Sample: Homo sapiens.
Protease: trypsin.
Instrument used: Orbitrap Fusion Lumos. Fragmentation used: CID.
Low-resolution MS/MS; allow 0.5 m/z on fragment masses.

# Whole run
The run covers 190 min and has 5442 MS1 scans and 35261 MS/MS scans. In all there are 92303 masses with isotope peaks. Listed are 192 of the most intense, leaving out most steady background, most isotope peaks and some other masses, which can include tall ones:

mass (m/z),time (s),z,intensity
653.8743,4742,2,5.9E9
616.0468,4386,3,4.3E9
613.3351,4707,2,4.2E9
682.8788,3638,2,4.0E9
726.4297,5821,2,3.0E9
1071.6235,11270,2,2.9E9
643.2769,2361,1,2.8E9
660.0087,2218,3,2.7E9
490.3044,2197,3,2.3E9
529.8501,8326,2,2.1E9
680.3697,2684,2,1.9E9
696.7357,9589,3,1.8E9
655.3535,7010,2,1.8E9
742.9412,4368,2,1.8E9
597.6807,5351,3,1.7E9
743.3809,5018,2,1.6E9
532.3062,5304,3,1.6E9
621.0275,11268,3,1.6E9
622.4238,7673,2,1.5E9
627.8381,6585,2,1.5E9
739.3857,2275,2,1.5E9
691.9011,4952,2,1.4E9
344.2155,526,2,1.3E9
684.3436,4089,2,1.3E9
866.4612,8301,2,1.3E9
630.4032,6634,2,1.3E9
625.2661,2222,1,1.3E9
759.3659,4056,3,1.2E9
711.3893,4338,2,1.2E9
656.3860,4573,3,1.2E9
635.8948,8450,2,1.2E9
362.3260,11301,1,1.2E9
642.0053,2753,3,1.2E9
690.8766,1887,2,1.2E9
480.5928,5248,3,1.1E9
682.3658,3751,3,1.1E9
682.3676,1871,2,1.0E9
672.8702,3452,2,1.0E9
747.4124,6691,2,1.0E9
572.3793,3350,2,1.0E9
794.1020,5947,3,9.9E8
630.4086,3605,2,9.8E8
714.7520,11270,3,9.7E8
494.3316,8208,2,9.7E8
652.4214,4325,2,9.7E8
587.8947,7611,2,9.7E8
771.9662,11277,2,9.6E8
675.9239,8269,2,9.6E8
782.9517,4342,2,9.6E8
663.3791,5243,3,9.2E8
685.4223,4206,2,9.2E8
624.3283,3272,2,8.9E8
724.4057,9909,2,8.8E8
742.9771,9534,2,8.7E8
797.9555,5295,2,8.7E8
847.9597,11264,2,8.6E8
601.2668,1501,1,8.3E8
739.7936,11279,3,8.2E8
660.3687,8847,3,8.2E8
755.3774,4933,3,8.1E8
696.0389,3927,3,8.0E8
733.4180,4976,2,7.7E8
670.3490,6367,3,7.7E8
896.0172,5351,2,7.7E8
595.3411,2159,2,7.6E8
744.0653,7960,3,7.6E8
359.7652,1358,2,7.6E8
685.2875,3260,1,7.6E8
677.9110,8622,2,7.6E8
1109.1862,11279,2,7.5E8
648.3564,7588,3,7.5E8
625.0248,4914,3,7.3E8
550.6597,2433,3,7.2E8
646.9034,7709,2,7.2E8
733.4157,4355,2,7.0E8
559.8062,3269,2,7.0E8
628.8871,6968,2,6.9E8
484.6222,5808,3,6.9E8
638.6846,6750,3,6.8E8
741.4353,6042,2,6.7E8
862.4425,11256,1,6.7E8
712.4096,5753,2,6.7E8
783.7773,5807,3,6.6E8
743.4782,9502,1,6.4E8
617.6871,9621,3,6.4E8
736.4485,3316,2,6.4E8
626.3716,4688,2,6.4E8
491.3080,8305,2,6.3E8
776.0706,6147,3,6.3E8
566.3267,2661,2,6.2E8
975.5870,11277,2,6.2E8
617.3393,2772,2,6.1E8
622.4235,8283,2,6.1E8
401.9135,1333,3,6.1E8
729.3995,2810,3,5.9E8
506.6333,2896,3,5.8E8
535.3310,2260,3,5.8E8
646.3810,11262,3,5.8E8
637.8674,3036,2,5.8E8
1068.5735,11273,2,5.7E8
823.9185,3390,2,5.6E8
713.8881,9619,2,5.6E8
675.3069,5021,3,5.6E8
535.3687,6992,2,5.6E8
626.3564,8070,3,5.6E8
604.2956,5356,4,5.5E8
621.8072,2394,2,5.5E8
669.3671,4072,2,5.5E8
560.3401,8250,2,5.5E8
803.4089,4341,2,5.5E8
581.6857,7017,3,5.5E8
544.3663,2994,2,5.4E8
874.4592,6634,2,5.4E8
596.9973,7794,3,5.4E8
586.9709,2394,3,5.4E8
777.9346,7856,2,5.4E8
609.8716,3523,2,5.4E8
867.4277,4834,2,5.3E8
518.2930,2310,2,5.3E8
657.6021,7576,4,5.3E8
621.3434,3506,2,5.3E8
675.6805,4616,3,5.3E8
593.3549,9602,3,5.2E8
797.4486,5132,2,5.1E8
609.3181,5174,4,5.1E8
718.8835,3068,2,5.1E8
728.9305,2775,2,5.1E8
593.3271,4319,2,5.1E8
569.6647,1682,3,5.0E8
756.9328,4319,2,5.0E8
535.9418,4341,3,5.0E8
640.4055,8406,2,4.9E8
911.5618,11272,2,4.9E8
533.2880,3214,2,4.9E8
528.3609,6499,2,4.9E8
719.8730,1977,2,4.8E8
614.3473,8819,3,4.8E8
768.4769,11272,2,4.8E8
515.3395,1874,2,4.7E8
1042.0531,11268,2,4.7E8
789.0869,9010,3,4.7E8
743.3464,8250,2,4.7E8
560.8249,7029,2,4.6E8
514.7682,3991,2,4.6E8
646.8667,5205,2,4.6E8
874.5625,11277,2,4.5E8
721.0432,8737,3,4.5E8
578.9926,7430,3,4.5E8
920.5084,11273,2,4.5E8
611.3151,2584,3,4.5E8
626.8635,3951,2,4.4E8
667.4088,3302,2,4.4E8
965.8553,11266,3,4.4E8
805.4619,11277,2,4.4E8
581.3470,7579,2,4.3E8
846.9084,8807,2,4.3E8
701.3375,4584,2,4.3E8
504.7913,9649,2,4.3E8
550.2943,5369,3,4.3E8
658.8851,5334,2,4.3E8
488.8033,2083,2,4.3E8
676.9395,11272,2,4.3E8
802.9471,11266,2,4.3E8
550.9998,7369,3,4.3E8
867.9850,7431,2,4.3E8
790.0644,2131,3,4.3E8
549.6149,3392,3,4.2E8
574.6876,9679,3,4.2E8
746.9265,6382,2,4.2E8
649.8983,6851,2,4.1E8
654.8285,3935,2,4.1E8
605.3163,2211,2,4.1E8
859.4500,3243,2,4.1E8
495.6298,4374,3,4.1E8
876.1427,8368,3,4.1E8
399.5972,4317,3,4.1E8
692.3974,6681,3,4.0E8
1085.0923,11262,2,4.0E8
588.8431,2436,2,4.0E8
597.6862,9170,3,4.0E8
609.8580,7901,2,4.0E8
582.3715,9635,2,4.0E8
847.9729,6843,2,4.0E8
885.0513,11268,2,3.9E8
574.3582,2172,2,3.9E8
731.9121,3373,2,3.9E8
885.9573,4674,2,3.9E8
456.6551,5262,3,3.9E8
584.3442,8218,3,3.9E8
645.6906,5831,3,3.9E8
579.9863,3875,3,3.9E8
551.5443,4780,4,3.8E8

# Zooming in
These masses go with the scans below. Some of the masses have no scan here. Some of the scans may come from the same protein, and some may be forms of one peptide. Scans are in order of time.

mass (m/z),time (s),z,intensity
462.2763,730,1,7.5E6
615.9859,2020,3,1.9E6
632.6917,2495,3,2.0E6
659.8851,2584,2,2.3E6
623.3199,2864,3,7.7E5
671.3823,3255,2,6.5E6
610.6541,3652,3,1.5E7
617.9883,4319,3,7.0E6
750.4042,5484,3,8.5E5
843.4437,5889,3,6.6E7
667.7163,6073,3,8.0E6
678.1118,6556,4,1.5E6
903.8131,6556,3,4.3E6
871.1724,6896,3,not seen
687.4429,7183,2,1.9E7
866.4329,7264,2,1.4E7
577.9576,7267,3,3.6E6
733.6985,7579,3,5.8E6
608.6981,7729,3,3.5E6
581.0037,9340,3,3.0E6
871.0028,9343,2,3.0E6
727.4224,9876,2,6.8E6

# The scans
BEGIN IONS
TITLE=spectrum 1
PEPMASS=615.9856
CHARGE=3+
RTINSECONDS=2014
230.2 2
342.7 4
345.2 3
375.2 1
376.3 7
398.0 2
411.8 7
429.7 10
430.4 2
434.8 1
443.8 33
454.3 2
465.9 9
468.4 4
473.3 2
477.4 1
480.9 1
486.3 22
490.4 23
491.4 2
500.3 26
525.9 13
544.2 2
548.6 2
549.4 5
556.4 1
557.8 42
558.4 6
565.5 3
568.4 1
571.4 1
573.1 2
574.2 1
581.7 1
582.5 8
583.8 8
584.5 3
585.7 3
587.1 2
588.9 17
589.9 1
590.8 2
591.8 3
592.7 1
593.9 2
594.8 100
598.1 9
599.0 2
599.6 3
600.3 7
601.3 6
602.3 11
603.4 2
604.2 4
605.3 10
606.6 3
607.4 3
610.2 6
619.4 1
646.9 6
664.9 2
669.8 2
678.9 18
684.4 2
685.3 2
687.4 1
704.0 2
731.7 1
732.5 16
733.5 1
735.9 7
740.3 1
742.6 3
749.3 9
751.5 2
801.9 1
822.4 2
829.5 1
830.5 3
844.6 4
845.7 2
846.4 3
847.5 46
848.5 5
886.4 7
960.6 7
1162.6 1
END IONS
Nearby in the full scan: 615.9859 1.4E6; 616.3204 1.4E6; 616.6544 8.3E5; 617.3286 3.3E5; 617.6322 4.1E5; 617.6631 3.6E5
Interpreted peaks:
345.2 → b1
376.3 → y1
443.8 → b5^2+
490.4 → y2
491.4 → y2 isotope
500.3 → b6^2+
557.8 → b7^2+
602.3 → b3
603.4 → b3 isotope
605.3 → b8-H2O^2+
732.5 → y4
733.5 → y4 isotope
735.9 → b10^2+
749.3 → b4
830.5 → y5-NH3
847.5 → y5
848.5 → y5 isotope
886.4 → b5
960.6 → y6
Leading candidate: [TMT6plex]-DQEM[Oxidation]HIDLENK[TMT6plex] - 99%

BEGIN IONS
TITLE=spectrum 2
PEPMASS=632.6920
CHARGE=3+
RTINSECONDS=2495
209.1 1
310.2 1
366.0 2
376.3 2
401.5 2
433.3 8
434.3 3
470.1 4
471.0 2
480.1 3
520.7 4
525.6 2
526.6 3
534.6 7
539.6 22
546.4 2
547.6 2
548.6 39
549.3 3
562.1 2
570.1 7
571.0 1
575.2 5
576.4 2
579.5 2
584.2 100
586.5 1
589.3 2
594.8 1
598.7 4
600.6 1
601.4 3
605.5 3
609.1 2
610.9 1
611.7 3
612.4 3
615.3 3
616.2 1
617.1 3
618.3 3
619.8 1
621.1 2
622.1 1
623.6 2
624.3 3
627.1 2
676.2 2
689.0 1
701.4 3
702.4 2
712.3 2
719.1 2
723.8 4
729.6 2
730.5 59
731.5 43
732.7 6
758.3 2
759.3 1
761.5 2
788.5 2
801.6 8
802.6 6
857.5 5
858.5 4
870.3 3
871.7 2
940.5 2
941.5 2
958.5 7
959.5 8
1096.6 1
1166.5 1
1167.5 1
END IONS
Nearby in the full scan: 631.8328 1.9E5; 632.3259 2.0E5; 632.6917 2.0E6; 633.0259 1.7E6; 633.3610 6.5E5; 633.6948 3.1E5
Interpreted peaks:
376.3 → y1
433.3 → y2
434.3 → y2 isotope
539.6 → b9-H2O^2+
546.4 → y3
548.6 → b9^2+
570.1 → y9^2+
584.2 → b10^2+
701.4 → b5
730.5 → y5
801.6 → y6
857.5 → b7
940.5 → b8-H2O
958.5 → b8
Leading candidate: [TMT6plex]-STGPEGVTHAPSLGK[TMT6plex] - 99%

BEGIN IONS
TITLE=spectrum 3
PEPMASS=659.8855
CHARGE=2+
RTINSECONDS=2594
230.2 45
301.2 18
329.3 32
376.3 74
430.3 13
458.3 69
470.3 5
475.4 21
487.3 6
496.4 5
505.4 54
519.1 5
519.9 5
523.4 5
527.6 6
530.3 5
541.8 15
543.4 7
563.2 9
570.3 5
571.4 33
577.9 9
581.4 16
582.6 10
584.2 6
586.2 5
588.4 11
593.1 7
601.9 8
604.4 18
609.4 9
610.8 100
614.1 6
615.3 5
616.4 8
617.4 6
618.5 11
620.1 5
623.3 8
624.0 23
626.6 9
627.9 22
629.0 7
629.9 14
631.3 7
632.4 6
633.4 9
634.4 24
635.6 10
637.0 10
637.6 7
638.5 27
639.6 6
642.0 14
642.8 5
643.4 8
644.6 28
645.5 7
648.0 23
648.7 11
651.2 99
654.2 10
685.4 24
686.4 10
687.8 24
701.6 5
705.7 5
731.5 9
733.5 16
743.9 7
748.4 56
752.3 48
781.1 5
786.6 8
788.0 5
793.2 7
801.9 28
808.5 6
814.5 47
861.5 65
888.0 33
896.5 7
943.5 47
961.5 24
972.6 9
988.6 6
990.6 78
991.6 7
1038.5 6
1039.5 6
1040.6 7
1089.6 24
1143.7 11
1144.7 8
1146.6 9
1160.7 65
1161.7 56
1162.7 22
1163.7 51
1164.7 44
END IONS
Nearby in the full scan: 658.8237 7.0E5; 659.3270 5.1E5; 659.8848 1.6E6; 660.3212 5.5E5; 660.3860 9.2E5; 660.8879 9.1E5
Interpreted peaks:
301.2 → a1
329.3 → b1
376.3 → y1
430.3 → a2
458.3 → b2
487.3 → y2-H2O
505.4 → y2
543.4 → a3
571.4 → b3
616.4 → y3-H2O
634.4 → y3
651.2 → prec-H2O^2+
685.4 → b4
686.4 → b4 isotope
748.4 → y4
814.5 → b5
861.5 → y5
943.5 → b6
972.6 → y6-H2O
990.6 → y6
991.6 → y6 isotope
Leading candidate: [TMT6plex]-VELNEEK[TMT6plex] - 99%

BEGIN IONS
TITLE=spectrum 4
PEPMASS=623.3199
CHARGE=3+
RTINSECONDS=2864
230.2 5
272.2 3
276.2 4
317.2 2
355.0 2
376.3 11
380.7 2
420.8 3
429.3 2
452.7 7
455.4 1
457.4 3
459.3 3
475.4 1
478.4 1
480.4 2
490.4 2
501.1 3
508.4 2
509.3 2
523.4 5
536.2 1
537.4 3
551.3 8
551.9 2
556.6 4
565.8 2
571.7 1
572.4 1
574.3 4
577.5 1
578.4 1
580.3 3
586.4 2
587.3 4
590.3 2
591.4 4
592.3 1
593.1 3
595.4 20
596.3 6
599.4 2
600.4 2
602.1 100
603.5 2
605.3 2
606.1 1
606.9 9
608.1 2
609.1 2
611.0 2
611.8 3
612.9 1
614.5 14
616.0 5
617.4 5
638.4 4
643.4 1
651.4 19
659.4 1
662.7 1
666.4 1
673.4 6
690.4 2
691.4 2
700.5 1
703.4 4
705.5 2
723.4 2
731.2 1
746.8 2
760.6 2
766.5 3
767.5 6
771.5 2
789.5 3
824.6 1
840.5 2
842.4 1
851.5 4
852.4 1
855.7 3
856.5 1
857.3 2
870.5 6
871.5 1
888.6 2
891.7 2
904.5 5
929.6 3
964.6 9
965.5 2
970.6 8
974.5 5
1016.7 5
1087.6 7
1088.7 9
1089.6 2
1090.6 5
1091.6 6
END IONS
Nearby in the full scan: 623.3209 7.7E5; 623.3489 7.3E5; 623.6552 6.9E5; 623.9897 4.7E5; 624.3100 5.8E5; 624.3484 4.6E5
Interpreted peaks:
376.3 → y1
452.7 → y5^2+
523.4 → y2
551.3 → b7^2+
606.9 → b8-H2O^2+
616.0 → b8^2+
638.4 → y3
767.5 → y4
851.5 → b5
852.4 → b5 isotope
904.5 → y5
964.6 → b6
965.5 → b6 isotope
Leading candidate: [TMT6plex]-ALYNC[Carbamidomethyl]IHEDM[Oxidation]K[TMT6plex] - 99%

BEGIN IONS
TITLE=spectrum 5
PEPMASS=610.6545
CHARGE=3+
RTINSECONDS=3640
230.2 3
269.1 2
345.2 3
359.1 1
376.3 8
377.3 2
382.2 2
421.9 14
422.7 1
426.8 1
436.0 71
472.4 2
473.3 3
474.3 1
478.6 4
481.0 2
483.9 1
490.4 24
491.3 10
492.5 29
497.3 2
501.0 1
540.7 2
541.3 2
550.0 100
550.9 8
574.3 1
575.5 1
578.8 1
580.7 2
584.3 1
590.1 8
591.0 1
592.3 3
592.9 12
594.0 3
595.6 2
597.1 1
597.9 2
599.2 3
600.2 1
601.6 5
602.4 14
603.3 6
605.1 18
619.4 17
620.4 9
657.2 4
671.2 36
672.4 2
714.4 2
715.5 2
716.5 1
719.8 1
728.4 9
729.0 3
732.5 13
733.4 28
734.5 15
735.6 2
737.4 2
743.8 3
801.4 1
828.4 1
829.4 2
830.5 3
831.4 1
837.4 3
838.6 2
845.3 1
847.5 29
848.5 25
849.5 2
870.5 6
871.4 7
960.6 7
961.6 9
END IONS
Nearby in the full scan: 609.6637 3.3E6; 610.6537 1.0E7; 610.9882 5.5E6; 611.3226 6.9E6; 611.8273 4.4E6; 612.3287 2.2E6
Against scan 1, this peptide measures about 15.99 Da lighter. Shared peaks include scan 1's b1, b3, y1, y2, y4, y5 and y6. Shifted by that mass, divided by the ion's charge: scan 1's b4 to 733.4, b5 to 870.5, b5^2+ to 436.0, b6^2+ to 492.5, b7^2+ to 550.0.
Interpreted peaks:
345.2 → b1
376.3 → y1
377.3 → y1 isotope
436.0 → b5^2+
481.0 → y6^2+
490.4 → y2
491.3 → y2 isotope
492.5 → b6^2+
550.0 → b7^2+
602.4 → b3
603.3 → b3 isotope
619.4 → y3
671.2 → b9^2+
732.5 → y4
733.4 → b4
734.5 → b4 isotope
847.5 → y5
870.5 → b5
960.6 → y6
Leading candidate: [TMT6plex]-DQEMHIDLENK[TMT6plex] - 99%

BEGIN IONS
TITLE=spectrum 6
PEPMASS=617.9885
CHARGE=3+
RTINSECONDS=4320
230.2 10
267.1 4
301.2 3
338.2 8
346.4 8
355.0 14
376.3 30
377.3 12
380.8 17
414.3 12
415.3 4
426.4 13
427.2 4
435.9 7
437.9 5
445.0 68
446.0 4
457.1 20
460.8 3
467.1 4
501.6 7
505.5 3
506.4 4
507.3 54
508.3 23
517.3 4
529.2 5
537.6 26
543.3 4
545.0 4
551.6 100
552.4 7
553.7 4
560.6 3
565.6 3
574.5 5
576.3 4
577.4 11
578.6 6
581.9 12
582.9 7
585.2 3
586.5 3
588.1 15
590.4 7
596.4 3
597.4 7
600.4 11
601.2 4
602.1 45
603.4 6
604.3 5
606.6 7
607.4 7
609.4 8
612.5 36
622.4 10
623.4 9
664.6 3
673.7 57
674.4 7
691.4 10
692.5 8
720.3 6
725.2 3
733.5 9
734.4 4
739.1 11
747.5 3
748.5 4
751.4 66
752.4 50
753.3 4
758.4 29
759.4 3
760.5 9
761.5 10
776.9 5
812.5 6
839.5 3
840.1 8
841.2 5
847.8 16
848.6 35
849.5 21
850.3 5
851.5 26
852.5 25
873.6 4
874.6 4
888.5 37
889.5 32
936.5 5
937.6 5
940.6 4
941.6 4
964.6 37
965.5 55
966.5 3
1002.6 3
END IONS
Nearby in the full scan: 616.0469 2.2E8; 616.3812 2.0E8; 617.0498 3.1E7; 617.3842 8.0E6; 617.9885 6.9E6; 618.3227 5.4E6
Relative to scan 4, the neutral mass is about 15.99 Da lighter. Recurring here: that scan's b5, b6, b7^2+ and y1. Moved by the same mass, divided by the ion's charge: scan 4's y2 to 507.3, y3 to 622.4, y4 to 751.4, y5 to 888.5, y5^2+ to 445.0.
Interpreted peaks:
301.2 → b1
376.3 → y1
414.3 → b2
415.3 → b2 isotope
426.4 → b5^2+
445.0 → y5^2+
507.3 → y2
508.3 → y2 isotope
551.6 → b7^2+
577.4 → b3
622.4 → y3
673.7 → b9^2+
674.4 → b4-NH3
691.4 → b4
733.5 → y4-H2O
739.1 → b10^2+
751.4 → y4
851.5 → b5
888.5 → y5
964.6 → b6
Leading candidate: [TMT6plex]-ALYNC[Carbamidomethyl]IHEDMK[TMT6plex] - 99%

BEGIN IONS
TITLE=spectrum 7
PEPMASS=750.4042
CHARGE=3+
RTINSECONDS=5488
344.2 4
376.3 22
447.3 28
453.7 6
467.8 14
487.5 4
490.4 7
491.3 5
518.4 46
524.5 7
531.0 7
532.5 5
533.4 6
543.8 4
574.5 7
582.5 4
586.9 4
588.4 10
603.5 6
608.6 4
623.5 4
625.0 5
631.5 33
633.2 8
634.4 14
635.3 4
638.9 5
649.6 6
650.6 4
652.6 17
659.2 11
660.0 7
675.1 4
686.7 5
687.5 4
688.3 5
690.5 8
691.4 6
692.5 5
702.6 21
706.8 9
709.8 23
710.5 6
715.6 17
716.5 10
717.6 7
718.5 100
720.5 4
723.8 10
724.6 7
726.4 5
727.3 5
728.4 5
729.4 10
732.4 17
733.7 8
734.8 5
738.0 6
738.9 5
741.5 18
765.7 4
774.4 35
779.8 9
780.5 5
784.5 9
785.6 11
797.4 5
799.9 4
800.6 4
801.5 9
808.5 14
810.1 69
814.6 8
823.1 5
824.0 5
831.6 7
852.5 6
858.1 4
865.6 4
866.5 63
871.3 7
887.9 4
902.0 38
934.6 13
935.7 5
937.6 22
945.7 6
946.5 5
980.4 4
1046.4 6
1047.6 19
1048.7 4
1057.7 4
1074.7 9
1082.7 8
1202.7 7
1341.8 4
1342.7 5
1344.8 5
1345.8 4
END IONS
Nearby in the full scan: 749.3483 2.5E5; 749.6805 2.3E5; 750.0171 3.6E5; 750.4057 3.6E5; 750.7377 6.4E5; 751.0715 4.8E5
Interpreted peaks:
376.3 → y1
447.3 → y2
467.8 → b5^2+
518.4 → y3
588.4 → b7^2+
631.5 → y4
634.4 → b3
635.3 → b3 isotope
652.6 → b8^2+
702.6 → y5
709.8 → b9^2+
774.4 → b10^2+
797.4 → b4
808.5 → y12^2+
810.1 → b11^2+
831.6 → y6
866.5 → b12^2+
902.0 → b13^2+
934.6 → b5
935.7 → b5 isotope
1047.6 → b6
1048.7 → b6 isotope
1074.7 → y8
1202.7 → y9
Leading candidate: [TMT6plex]-FQEYHIQQN[Deamidated]EALAAK[TMT6plex] - 75% / [TMT6plex]-FQEYHIQQ[Deamidated]NEALAAK[TMT6plex] - 25%

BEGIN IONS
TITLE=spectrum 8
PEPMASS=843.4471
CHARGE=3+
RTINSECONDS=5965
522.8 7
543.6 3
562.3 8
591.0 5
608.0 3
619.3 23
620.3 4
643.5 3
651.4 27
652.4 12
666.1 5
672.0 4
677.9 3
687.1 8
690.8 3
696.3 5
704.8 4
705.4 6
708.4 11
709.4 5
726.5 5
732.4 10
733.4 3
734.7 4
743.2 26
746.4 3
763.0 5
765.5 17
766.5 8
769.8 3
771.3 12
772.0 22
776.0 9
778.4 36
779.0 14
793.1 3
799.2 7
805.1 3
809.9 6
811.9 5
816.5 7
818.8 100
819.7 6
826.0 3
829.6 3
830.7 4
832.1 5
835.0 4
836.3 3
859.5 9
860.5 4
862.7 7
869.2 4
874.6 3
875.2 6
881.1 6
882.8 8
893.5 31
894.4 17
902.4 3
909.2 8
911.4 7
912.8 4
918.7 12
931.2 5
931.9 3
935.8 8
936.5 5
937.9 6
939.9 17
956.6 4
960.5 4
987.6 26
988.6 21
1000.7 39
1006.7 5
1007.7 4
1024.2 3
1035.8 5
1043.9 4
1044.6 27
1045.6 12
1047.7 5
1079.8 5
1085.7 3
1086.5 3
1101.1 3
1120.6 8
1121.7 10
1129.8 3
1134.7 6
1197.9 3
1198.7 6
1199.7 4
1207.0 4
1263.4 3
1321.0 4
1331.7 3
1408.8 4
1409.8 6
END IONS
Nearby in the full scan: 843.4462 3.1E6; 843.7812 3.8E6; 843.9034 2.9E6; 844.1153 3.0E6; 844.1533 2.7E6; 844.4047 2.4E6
Interpreted peaks:
651.4 → y6
652.4 → y6 isotope
708.4 → y7
709.4 → y7 isotope
743.2 → y16^2+
746.4 → b6
765.5 → y8
766.5 → y8 isotope
771.3 → y17^2+
818.8 → b15^2+
859.5 → b7
860.5 → b7 isotope
893.5 → y10
894.4 → y10 isotope
939.9 → b19^2+
987.6 → b8
1006.7 → y11
1007.7 → y11 isotope
1044.6 → b9
1045.6 → b9 isotope
1120.6 → y12
1121.7 → y24^2+
1198.7 → b11
1199.7 → b11 isotope
1408.8 → b13
Leading candidate: [TMT6plex]-GPM[Oxidation]TGGIQGPGPINIGAGGPPQGPR - 99%

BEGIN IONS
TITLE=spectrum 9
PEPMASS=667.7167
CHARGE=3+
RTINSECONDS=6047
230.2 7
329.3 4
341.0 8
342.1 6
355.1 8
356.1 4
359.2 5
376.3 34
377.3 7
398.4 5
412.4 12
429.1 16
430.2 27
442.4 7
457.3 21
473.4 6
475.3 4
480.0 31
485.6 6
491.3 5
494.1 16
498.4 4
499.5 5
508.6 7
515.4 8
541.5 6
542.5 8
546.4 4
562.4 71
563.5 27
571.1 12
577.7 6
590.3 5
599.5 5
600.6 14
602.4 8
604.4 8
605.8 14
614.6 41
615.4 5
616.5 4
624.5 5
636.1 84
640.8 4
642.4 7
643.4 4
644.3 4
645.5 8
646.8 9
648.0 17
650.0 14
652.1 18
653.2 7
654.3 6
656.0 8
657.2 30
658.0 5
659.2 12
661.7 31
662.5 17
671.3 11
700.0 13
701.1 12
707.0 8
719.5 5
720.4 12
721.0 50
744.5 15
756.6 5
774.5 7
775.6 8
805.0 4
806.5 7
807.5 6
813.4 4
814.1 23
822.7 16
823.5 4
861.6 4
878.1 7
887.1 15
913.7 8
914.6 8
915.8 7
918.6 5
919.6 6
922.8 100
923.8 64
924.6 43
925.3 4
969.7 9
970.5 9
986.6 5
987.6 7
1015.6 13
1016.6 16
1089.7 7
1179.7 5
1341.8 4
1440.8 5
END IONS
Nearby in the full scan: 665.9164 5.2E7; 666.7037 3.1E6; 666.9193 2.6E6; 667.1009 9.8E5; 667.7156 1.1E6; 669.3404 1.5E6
Interpreted peaks:
359.2 → b1
376.3 → y1
377.3 → y1 isotope
412.4 → b5^2+
494.1 → b6^2+
498.4 → b2-NH3
508.6 → y7^2+
515.4 → b2
562.4 → y2
563.5 → y2 isotope
571.1 → b8^2+
605.8 → b9-H2O^2+ or b9-NH3^2+
614.6 → b9^2+
646.8 → y9^2+
671.3 → b10^2+
720.4 → b11^2+
774.5 → y4
806.5 → b5-NH3
861.6 → y5
918.6 → y6
986.6 → b6
1015.6 → y7
Leading candidate: [TMT6plex]-ERPPNYPGSLVWK[TMT6plex] - 99%

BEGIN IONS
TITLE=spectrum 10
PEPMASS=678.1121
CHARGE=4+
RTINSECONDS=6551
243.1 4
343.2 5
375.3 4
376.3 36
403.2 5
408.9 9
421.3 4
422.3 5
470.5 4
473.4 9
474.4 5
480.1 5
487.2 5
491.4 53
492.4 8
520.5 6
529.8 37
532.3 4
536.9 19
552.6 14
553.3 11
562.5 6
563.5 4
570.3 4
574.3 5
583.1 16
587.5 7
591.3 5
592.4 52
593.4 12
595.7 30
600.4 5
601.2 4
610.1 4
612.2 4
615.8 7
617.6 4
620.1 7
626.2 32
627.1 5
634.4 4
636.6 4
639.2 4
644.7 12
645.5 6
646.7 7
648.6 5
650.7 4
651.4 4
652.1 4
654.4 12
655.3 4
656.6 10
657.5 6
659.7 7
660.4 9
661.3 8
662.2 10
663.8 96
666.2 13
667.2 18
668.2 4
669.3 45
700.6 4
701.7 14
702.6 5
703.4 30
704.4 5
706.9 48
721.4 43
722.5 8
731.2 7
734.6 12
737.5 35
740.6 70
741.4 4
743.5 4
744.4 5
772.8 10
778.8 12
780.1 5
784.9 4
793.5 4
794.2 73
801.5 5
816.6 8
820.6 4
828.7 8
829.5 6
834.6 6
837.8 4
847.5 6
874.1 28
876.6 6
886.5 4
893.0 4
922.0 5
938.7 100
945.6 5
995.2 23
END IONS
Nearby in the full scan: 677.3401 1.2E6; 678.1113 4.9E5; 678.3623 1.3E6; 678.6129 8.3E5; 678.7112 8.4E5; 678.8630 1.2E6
Interpreted peaks:
376.3 → y1
473.4 → y2-H2O
491.4 → y2
492.4 → y2 isotope
536.9 → b6^2+
587.5 → b1
592.4 → y3
593.4 → y3 isotope
644.7 → b9^2+
654.4 → y9^2+
721.4 → y4
722.5 → y4 isotope
737.5 → b11^2+
740.6 → y11^2+
794.2 → b12^2+
834.6 → y5
874.1 → b13^2+
938.7 → b14^2+
995.2 → b15^2+
Leading candidate: [TMT6plex]-K[TMT6plex]EGEAVSAGDALC[Carbamidomethyl]EIETDK[TMT6plex] - 99%

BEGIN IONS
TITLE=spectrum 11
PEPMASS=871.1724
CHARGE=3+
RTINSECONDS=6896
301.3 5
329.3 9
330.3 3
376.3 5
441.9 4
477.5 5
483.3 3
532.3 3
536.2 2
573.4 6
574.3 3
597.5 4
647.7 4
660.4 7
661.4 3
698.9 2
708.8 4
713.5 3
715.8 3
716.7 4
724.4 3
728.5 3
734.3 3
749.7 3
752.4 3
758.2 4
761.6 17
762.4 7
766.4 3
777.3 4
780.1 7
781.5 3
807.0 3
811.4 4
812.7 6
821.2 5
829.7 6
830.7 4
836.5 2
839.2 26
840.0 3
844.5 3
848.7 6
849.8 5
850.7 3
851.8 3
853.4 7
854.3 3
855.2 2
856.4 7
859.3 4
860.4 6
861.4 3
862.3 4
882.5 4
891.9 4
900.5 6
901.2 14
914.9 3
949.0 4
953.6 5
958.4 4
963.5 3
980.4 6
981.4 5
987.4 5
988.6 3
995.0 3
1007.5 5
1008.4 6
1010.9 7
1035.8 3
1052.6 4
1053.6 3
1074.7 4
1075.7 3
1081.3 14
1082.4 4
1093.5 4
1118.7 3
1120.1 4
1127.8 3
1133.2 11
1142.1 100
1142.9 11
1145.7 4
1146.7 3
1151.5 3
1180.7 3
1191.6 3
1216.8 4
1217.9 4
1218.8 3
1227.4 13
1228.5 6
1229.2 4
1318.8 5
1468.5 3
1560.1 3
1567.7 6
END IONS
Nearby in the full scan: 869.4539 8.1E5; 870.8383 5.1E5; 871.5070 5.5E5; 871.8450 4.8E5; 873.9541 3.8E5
Interpreted peaks:
301.3 → a1
329.3 → b1
376.3 → y1
483.3 → b3
532.3 → y2
597.5 → b4
728.5 → y4
761.6 → y21^3+
780.1 → y13^2+
900.5 → y16^2+
953.6 → b8
1052.6 → b9
1053.6 → b9 isotope
1074.7 → y8
1075.7 → y8 isotope
1142.1 → y21^2+
1145.7 → y9
1146.7 → y9 isotope
1180.7 → b10
1216.8 → y10
1217.9 → y10 isotope
Leading candidate: [TMT6plex]-VPGNVDAAVQLTAASGTTPVRK[TMT6plex] isolated at M+1 - 99%

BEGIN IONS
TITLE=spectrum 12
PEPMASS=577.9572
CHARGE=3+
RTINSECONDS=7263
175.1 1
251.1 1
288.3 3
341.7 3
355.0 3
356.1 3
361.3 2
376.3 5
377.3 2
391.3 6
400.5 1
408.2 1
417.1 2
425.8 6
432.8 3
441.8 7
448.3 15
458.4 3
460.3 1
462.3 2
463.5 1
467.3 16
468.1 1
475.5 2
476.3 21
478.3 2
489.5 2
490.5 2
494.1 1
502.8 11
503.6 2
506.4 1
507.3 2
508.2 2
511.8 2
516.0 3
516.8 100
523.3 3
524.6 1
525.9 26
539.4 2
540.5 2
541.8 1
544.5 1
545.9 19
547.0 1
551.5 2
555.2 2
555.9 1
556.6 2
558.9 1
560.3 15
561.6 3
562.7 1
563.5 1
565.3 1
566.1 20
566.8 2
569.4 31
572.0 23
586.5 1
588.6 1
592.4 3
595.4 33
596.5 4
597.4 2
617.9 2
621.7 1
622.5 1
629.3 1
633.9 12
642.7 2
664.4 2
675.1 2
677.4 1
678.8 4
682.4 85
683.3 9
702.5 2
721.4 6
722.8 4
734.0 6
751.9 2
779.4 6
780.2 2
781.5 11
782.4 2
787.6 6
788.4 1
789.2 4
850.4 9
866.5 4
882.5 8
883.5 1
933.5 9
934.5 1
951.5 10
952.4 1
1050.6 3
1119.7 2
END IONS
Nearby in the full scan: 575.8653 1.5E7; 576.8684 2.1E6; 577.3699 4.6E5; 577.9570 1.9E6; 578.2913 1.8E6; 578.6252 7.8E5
Interpreted peaks:
288.3 → y2
341.7 → y5^2+
391.3 → y6^2+
432.8 → y7-H2O^2+
441.8 → y7^2+
448.3 → y3
467.3 → b6-H2O^2+
476.3 → b6^2+
516.8 → b7-H2O^2+
525.9 → b7^2+
560.3 → b8-H2O^2+
569.4 → b8^2+
572.0 → prec-H2O^3+
592.4 → b3
595.4 → y4
596.5 → y4 isotope
633.9 → b9-H2O^2+
682.4 → y5
683.3 → y5 isotope
721.4 → b4
722.8 → b10^2+
779.4 → b11^2+
781.5 → y6
782.4 → y6 isotope
850.4 → b5
882.5 → y7
883.5 → y7 isotope
933.5 → b6-H2O
934.5 → b6-H2O isotope
951.5 → b6
952.4 → b6 isotope
1050.6 → b7
1119.7 → b8-H2O
Leading candidate: [TMT6plex]-FTNEETVSFC[Carbamidomethyl]LR - 99%

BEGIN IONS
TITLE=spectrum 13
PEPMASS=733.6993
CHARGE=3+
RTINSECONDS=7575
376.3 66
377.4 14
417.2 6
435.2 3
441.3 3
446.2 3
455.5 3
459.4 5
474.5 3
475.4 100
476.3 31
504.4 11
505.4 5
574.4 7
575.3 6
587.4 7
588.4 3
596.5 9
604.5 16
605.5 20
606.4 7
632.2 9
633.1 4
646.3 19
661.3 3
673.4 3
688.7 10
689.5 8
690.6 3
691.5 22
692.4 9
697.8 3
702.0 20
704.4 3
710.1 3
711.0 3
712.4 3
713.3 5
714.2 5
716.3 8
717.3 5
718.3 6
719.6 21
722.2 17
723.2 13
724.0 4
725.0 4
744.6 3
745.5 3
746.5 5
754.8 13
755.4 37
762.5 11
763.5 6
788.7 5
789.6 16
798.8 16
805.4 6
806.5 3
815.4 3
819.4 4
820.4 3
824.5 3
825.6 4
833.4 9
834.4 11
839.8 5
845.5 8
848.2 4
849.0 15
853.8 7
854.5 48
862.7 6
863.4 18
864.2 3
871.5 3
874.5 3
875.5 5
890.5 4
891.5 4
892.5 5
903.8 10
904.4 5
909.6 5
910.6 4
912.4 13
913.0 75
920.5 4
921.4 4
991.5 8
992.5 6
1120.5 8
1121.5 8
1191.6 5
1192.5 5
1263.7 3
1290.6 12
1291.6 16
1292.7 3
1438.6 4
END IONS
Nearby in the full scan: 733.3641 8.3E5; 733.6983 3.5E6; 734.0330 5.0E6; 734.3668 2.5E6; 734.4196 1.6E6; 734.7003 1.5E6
Interpreted peaks:
376.3 → y1
377.4 → y1 isotope
441.3 → b4-H2O
459.4 → b4
475.4 → y2
476.3 → y2 isotope
596.5 → b12^2+ or y9-NH3^2+
604.5 → y3
646.3 → b13^2+
661.3 → b6
691.5 → y4
692.4 → y4 isotope
719.6 → y12^2+ or b14^2+
754.8 → b15^2+
762.5 → y5 or b7
789.6 → b16-H2O^2+
798.8 → b16^2+
815.4 → b8-H2O
833.4 → b8
909.6 → y6
910.6 → y6 isotope
912.4 → b18^2+
920.5 → b9
991.5 → b10
992.5 → b10 isotope
1120.5 → b11
1191.6 → b12
1290.6 → b13
Leading candidate: ANC[Carbamidomethyl]IDSTASAEAVFASEVK[TMT6plex] - 99%

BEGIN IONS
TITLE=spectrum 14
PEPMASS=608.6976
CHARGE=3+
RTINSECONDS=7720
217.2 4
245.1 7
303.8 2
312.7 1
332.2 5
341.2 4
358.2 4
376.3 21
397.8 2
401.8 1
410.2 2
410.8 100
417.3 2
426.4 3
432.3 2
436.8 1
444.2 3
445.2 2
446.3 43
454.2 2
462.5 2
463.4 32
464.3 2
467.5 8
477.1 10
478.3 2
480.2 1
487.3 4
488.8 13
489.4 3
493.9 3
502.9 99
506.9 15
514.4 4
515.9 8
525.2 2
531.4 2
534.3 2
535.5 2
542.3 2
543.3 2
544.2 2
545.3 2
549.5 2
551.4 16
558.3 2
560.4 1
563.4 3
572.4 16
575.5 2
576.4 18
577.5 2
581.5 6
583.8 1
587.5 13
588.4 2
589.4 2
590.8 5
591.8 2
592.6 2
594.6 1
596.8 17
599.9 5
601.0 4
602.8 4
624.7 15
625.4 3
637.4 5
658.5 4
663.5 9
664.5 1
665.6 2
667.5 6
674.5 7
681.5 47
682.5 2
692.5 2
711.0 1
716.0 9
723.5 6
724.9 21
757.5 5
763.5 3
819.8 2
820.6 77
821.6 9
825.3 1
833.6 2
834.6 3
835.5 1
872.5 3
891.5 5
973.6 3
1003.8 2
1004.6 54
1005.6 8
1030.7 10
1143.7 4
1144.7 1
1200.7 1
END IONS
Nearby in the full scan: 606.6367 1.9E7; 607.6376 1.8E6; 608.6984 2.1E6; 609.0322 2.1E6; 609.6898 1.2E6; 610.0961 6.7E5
Interpreted peaks:
376.3 → y1
410.8 → y5^2+
446.3 → b6^2+
463.4 → y2
464.3 → y2 isotope
467.5 → y6^2+
502.9 → b7^2+
551.4 → b3 or b8^2+
576.4 → y3
577.5 → y3 isotope
624.7 → b9^2+
637.4 → y9^2+
681.5 → b10^2+
716.0 → b11-H2O^2+
723.5 → y4
724.9 → b11^2+
763.5 → b5
820.6 → y5
821.6 → y5 isotope
891.5 → b6
1004.6 → b7
1005.6 → b7 isotope
Leading candidate: [TMT6plex]-HLAPDQIPFISK[TMT6plex] - 99%

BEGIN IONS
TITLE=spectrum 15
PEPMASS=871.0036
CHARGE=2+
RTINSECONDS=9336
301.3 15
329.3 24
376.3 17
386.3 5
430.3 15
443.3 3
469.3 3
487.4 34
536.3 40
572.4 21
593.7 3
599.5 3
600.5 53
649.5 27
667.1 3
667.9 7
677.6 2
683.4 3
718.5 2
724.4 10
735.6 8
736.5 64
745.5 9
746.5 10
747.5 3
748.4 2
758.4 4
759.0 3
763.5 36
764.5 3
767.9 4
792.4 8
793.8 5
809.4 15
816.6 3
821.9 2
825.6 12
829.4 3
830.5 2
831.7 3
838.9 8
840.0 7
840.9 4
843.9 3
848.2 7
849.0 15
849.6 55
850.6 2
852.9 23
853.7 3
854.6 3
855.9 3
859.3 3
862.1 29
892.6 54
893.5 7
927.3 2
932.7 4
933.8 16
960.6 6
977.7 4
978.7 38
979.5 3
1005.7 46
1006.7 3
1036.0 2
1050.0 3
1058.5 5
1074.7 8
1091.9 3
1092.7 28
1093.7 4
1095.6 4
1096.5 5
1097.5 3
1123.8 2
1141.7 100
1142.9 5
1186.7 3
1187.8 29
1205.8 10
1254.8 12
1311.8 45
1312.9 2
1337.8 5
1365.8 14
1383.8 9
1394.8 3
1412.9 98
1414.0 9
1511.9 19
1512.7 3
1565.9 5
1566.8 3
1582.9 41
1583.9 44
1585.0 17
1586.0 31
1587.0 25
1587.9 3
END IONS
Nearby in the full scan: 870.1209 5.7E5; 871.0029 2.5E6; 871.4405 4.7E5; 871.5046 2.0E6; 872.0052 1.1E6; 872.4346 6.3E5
Interpreted peaks:
301.3 → a1
329.3 → b1
376.3 → y1
430.3 → b2
469.3 → b3-H2O
487.4 → b3
536.3 → y2
572.4 → a4
600.5 → b4
649.5 → y3
718.5 → y4-H2O
735.6 → a5
736.5 → y4
745.5 → b5-H2O
763.5 → b5
764.5 → b5 isotope
849.6 → y5
850.6 → y5 isotope
862.1 → prec-H2O^2+
892.6 → b6
893.5 → b6 isotope
960.6 → y6-H2O
977.7 → a7
978.7 → y6
979.5 → y6 isotope
1005.7 → b7
1006.7 → b7 isotope
1074.7 → b8-H2O
1092.7 → b8
1093.7 → b8 isotope
1123.8 → y7-H2O
1141.7 → y7
1142.9 → y7 isotope
1187.8 → b9-H2O
1205.8 → b9
1254.8 → y8
1311.8 → y9
1312.9 → y9 isotope
1337.8 → a10
1365.8 → b10
1394.8 → y10-H2O
1412.9 → y10
1414.0 → y10 isotope
Leading candidate: [TMT6plex]-VTGIYELSLC[Carbamidomethyl]K[TMT6plex] - 99%

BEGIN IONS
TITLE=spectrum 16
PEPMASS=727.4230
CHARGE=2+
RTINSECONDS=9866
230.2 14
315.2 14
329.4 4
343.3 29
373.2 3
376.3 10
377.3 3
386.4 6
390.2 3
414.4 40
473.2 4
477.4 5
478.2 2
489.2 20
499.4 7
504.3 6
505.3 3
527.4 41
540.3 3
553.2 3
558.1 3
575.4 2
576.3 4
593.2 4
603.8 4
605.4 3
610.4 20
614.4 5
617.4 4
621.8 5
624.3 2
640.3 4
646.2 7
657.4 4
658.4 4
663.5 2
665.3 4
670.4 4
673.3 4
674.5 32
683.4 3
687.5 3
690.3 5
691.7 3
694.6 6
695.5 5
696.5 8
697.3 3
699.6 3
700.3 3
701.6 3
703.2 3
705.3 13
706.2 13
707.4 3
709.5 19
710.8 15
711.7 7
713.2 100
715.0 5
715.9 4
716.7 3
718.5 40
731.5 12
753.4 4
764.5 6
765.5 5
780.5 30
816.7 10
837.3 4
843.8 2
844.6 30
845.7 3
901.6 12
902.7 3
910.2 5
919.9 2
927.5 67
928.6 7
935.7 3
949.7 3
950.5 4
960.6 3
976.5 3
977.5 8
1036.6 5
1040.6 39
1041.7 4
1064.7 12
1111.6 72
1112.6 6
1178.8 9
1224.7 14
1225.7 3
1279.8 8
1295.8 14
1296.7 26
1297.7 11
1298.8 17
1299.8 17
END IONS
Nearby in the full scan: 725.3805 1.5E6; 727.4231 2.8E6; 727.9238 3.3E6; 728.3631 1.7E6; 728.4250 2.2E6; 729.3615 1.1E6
Interpreted peaks:
315.2 → a1
343.3 → b1
373.2 → y3-NH3
386.4 → a2
390.2 → y3
414.4 → b2
499.4 → a3
527.4 → b3
553.2 → y4
610.4 → y5
674.5 → b4
718.5 → prec-H2O^2+
731.5 → b5
780.5 → y7
844.6 → b6
845.7 → b6 isotope
901.6 → b7
902.7 → b7 isotope
927.5 → y8
928.6 → y8 isotope
1040.6 → y9
1041.7 → y9 isotope
1064.7 → b8
1111.6 → y10
1112.6 → y10 isotope
1178.8 → b9
1279.8 → b10
Leading candidate: [TMT6plex]-LAIFGIGYNTR - 99%

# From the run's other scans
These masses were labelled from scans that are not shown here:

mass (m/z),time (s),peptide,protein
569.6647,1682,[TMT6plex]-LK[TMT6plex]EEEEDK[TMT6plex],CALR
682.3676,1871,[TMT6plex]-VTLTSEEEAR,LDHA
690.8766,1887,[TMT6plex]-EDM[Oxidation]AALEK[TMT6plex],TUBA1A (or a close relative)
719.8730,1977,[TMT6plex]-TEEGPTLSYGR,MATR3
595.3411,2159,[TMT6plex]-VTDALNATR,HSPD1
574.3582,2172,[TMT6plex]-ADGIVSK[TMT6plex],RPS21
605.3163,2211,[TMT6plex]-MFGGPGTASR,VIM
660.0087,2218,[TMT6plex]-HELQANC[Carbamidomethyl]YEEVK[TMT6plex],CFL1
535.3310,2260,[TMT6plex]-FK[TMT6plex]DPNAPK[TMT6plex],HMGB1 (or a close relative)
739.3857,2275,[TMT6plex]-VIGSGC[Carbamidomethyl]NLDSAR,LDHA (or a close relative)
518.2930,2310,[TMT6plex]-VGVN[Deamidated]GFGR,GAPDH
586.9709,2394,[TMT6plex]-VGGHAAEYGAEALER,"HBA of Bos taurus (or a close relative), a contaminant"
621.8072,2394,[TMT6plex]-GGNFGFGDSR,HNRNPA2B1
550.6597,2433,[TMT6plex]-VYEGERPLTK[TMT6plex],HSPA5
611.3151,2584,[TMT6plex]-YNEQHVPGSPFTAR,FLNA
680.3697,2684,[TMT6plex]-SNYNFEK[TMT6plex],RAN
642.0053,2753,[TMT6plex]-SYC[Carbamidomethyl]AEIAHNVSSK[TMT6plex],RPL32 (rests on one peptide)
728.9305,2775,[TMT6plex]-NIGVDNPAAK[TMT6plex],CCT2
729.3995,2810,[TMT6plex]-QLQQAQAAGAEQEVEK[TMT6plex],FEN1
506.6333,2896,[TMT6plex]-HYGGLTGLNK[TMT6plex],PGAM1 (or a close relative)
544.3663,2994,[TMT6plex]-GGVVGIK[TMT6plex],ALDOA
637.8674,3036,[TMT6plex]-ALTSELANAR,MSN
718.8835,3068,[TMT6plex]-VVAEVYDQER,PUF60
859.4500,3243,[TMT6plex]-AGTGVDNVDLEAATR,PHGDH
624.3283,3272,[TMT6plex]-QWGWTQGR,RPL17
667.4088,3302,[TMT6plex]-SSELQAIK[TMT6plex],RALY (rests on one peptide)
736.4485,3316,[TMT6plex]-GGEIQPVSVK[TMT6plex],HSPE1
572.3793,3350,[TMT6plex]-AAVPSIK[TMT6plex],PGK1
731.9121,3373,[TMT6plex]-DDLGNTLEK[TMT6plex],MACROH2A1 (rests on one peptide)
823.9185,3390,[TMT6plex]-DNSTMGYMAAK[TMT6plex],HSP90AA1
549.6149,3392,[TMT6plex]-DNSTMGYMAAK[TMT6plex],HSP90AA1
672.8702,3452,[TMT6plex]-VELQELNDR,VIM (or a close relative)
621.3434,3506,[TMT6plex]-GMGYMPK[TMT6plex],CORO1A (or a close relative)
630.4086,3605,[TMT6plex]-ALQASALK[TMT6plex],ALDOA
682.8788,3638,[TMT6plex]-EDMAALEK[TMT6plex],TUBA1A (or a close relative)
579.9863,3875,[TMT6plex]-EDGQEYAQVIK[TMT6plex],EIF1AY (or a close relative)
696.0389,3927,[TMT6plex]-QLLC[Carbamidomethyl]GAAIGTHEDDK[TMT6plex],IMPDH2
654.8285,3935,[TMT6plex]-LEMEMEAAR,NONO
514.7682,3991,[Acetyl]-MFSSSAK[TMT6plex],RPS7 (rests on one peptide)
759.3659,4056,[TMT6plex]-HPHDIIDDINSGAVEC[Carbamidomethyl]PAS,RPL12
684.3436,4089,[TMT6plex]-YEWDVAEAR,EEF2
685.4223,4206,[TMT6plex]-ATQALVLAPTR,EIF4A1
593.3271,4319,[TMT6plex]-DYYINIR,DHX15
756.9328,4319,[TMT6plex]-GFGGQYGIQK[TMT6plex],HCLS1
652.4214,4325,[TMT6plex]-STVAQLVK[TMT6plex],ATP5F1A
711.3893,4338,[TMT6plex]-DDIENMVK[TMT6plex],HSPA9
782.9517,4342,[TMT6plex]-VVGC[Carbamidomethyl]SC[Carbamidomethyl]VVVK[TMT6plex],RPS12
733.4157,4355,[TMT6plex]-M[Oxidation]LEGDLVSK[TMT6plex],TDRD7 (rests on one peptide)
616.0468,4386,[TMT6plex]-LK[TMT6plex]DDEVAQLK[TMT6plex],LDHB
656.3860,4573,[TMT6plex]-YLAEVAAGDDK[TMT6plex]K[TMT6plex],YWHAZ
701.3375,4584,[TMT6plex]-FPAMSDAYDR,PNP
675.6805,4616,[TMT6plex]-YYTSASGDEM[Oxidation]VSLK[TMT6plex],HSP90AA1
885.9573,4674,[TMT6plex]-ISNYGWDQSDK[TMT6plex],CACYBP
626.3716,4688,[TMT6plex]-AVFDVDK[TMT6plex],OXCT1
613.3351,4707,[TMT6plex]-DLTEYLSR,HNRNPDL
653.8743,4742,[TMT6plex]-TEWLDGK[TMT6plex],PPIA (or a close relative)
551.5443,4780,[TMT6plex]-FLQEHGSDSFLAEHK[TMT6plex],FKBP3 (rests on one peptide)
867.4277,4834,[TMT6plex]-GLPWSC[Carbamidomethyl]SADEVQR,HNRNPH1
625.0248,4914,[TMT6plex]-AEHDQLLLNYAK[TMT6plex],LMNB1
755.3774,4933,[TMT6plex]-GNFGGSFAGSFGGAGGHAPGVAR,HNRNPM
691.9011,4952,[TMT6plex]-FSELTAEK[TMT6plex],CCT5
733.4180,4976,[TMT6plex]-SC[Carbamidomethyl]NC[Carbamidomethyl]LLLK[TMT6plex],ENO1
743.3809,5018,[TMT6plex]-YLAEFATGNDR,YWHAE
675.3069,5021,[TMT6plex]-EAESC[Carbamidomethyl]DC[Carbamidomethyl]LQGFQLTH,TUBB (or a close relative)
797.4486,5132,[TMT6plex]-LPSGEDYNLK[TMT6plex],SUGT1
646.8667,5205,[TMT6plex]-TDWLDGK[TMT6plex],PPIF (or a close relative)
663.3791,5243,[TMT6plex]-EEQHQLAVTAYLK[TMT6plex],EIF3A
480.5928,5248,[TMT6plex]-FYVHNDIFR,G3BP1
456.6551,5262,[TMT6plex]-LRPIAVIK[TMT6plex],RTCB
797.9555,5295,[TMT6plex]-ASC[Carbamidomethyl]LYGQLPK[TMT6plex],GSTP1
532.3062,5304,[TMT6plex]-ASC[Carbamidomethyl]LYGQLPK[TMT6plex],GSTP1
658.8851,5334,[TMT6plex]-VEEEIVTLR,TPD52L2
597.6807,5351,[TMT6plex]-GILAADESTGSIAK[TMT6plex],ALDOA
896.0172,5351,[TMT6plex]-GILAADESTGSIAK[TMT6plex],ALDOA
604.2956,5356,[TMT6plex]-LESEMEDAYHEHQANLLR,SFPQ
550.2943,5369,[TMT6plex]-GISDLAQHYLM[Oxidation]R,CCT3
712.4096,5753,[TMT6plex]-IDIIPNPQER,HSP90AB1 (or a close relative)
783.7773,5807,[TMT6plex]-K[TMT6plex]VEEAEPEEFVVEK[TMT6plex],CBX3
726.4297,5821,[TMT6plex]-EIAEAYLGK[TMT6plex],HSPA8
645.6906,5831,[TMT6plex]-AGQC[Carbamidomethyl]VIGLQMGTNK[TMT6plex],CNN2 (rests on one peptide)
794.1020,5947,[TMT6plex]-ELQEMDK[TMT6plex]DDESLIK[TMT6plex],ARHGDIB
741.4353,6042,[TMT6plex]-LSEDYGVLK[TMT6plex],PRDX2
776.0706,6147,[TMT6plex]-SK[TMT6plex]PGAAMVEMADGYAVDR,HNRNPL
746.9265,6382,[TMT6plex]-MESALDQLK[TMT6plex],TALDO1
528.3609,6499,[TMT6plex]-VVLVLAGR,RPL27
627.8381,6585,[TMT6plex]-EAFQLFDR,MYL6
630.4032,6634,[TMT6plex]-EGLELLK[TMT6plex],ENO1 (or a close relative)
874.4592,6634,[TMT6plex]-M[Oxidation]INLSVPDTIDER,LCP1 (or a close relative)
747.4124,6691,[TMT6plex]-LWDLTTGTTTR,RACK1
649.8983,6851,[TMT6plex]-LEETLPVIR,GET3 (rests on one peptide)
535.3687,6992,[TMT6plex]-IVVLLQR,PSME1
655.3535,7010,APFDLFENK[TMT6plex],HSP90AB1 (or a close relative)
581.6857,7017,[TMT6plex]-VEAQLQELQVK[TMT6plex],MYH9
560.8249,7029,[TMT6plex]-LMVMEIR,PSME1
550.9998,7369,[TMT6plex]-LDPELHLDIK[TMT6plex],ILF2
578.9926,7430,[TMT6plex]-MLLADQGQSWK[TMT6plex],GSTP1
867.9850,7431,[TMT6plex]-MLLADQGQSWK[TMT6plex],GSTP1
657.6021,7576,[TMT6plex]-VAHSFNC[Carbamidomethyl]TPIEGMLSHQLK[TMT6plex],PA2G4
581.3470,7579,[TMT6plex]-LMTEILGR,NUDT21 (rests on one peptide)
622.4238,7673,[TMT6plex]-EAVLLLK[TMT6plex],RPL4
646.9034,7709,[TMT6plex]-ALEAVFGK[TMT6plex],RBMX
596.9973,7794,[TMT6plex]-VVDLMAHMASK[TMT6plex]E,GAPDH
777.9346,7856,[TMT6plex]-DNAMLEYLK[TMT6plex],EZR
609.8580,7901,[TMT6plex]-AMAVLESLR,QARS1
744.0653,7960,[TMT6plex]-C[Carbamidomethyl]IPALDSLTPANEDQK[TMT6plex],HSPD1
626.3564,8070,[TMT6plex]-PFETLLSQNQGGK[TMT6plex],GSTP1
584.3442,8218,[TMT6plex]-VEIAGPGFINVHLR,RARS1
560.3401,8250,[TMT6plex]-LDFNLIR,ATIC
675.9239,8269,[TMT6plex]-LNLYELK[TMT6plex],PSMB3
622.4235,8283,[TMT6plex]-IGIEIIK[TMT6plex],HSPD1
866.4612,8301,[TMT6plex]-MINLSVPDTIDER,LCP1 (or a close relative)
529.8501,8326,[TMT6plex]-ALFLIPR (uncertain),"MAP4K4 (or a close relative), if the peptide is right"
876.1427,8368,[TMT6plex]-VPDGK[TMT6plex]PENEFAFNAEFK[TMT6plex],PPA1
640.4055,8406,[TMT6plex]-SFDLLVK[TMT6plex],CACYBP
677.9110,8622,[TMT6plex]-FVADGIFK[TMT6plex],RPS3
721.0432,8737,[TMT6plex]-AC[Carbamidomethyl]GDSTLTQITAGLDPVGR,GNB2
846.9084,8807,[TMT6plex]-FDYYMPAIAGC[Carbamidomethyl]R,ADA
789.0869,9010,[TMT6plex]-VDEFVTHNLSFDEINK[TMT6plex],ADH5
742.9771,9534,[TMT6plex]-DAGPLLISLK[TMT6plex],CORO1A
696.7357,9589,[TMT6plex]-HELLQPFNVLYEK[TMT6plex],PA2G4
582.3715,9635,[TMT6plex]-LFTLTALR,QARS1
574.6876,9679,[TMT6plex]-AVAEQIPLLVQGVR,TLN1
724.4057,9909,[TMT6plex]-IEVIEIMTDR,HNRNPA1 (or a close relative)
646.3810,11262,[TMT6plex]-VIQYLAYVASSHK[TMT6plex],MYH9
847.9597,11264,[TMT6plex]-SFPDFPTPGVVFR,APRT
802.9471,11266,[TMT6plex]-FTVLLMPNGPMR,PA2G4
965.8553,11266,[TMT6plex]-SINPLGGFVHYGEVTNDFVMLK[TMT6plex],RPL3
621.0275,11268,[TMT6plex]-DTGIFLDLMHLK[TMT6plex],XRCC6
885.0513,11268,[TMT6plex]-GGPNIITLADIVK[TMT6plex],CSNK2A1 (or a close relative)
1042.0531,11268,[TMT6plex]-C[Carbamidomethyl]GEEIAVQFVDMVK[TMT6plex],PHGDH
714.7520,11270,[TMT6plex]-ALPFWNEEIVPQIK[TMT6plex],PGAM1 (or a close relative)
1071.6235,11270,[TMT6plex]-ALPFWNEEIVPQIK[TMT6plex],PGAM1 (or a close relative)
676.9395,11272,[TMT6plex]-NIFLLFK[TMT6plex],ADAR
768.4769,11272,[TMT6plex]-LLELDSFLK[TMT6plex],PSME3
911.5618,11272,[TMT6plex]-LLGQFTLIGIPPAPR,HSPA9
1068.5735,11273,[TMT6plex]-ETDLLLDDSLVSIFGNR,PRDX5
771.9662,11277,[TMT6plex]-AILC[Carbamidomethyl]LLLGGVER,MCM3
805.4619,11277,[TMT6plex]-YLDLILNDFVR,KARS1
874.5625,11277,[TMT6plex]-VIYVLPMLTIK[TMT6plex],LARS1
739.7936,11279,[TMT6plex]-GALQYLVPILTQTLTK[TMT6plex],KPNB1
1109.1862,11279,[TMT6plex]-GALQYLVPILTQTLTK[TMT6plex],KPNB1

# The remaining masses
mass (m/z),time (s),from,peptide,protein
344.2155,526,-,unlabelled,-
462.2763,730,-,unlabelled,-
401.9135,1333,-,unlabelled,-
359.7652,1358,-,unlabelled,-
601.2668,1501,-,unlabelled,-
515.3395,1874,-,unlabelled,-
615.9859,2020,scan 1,[TMT6plex]-DQEM[Oxidation]HIDLENK[TMT6plex],CWC22
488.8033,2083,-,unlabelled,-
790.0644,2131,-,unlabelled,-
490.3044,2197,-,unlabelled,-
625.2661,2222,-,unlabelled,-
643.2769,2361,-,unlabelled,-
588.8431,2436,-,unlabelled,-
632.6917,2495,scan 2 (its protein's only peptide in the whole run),[TMT6plex]-STGPEGVTHAPSLGK[TMT6plex],FBLN2 (rests on one peptide)
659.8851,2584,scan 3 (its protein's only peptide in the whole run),[TMT6plex]-VELNEEK[TMT6plex],CCDC152 (rests on one peptide)
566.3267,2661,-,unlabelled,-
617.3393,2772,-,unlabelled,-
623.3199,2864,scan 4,[TMT6plex]-ALYNC[Carbamidomethyl]IHEDM[Oxidation]K[TMT6plex],SACS
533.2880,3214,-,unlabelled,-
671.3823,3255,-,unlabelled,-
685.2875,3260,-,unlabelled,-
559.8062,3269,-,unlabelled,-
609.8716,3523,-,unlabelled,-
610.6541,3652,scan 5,[TMT6plex]-DQEMHIDLENK[TMT6plex],CWC22
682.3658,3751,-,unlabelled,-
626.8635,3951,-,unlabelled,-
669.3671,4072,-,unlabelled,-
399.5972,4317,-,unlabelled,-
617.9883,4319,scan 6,[TMT6plex]-ALYNC[Carbamidomethyl]IHEDMK[TMT6plex],SACS
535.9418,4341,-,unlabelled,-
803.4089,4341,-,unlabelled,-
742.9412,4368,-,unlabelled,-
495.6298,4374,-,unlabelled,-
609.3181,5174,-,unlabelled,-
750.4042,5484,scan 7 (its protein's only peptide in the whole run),[TMT6plex]-FQEYHIQQN[Deamidated]EALAAK[TMT6plex] (site uncertain),TIMM9 (rests on one peptide)
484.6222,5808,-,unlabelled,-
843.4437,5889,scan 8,[TMT6plex]-GPM[Oxidation]TGGIQGPGPINIGAGGPPQGPR,CSTF2T
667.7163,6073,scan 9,[TMT6plex]-ERPPNYPGSLVWK[TMT6plex],SACS
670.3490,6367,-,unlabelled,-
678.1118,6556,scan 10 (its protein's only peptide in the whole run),[TMT6plex]-K[TMT6plex]EGEAVSAGDALC[Carbamidomethyl]EIETDK[TMT6plex],PDHX (rests on one peptide)
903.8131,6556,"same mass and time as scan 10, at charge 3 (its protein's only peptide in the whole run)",[TMT6plex]-K[TMT6plex]EGEAVSAGDALC[Carbamidomethyl]EIETDK[TMT6plex],PDHX (rests on one peptide)
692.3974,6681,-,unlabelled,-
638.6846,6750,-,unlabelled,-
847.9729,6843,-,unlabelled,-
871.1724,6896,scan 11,[TMT6plex]-VPGNVDAAVQLTAASGTTPVRK[TMT6plex] isolated at M+1,SACS
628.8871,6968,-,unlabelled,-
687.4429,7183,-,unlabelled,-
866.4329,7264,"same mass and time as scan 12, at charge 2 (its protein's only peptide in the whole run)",[TMT6plex]-FTNEETVSFC[Carbamidomethyl]LR,CYRIB (rests on one peptide)
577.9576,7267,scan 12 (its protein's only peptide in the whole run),[TMT6plex]-FTNEETVSFC[Carbamidomethyl]LR,CYRIB (rests on one peptide)
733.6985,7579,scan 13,ANC[Carbamidomethyl]IDSTASAEAVFASEVK[TMT6plex],FBL
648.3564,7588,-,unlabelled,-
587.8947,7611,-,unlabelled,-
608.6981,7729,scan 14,[TMT6plex]-HLAPDQIPFISK[TMT6plex],WDR19
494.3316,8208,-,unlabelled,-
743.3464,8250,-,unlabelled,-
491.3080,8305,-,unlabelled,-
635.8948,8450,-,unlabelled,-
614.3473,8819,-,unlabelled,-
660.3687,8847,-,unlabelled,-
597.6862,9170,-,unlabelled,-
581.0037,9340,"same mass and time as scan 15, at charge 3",[TMT6plex]-VTGIYELSLC[Carbamidomethyl]K[TMT6plex],KIF1B
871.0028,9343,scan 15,[TMT6plex]-VTGIYELSLC[Carbamidomethyl]K[TMT6plex],KIF1B
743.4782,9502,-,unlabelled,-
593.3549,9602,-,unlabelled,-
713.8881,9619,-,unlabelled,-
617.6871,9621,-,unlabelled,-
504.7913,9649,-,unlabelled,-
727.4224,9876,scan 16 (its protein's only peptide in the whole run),[TMT6plex]-LAIFGIGYNTR,MSANTD2 (rests on one peptide)
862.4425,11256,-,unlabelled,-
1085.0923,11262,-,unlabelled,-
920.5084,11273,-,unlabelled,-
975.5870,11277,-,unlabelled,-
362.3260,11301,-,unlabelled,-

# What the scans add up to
- Scans 4, 6, 9 and 11: 3 peptides of Sacsin (SACS, Q9NZJ4). These scans cover residues 604-625, 1162-1174 and 2980-2990 of its 4579 residues.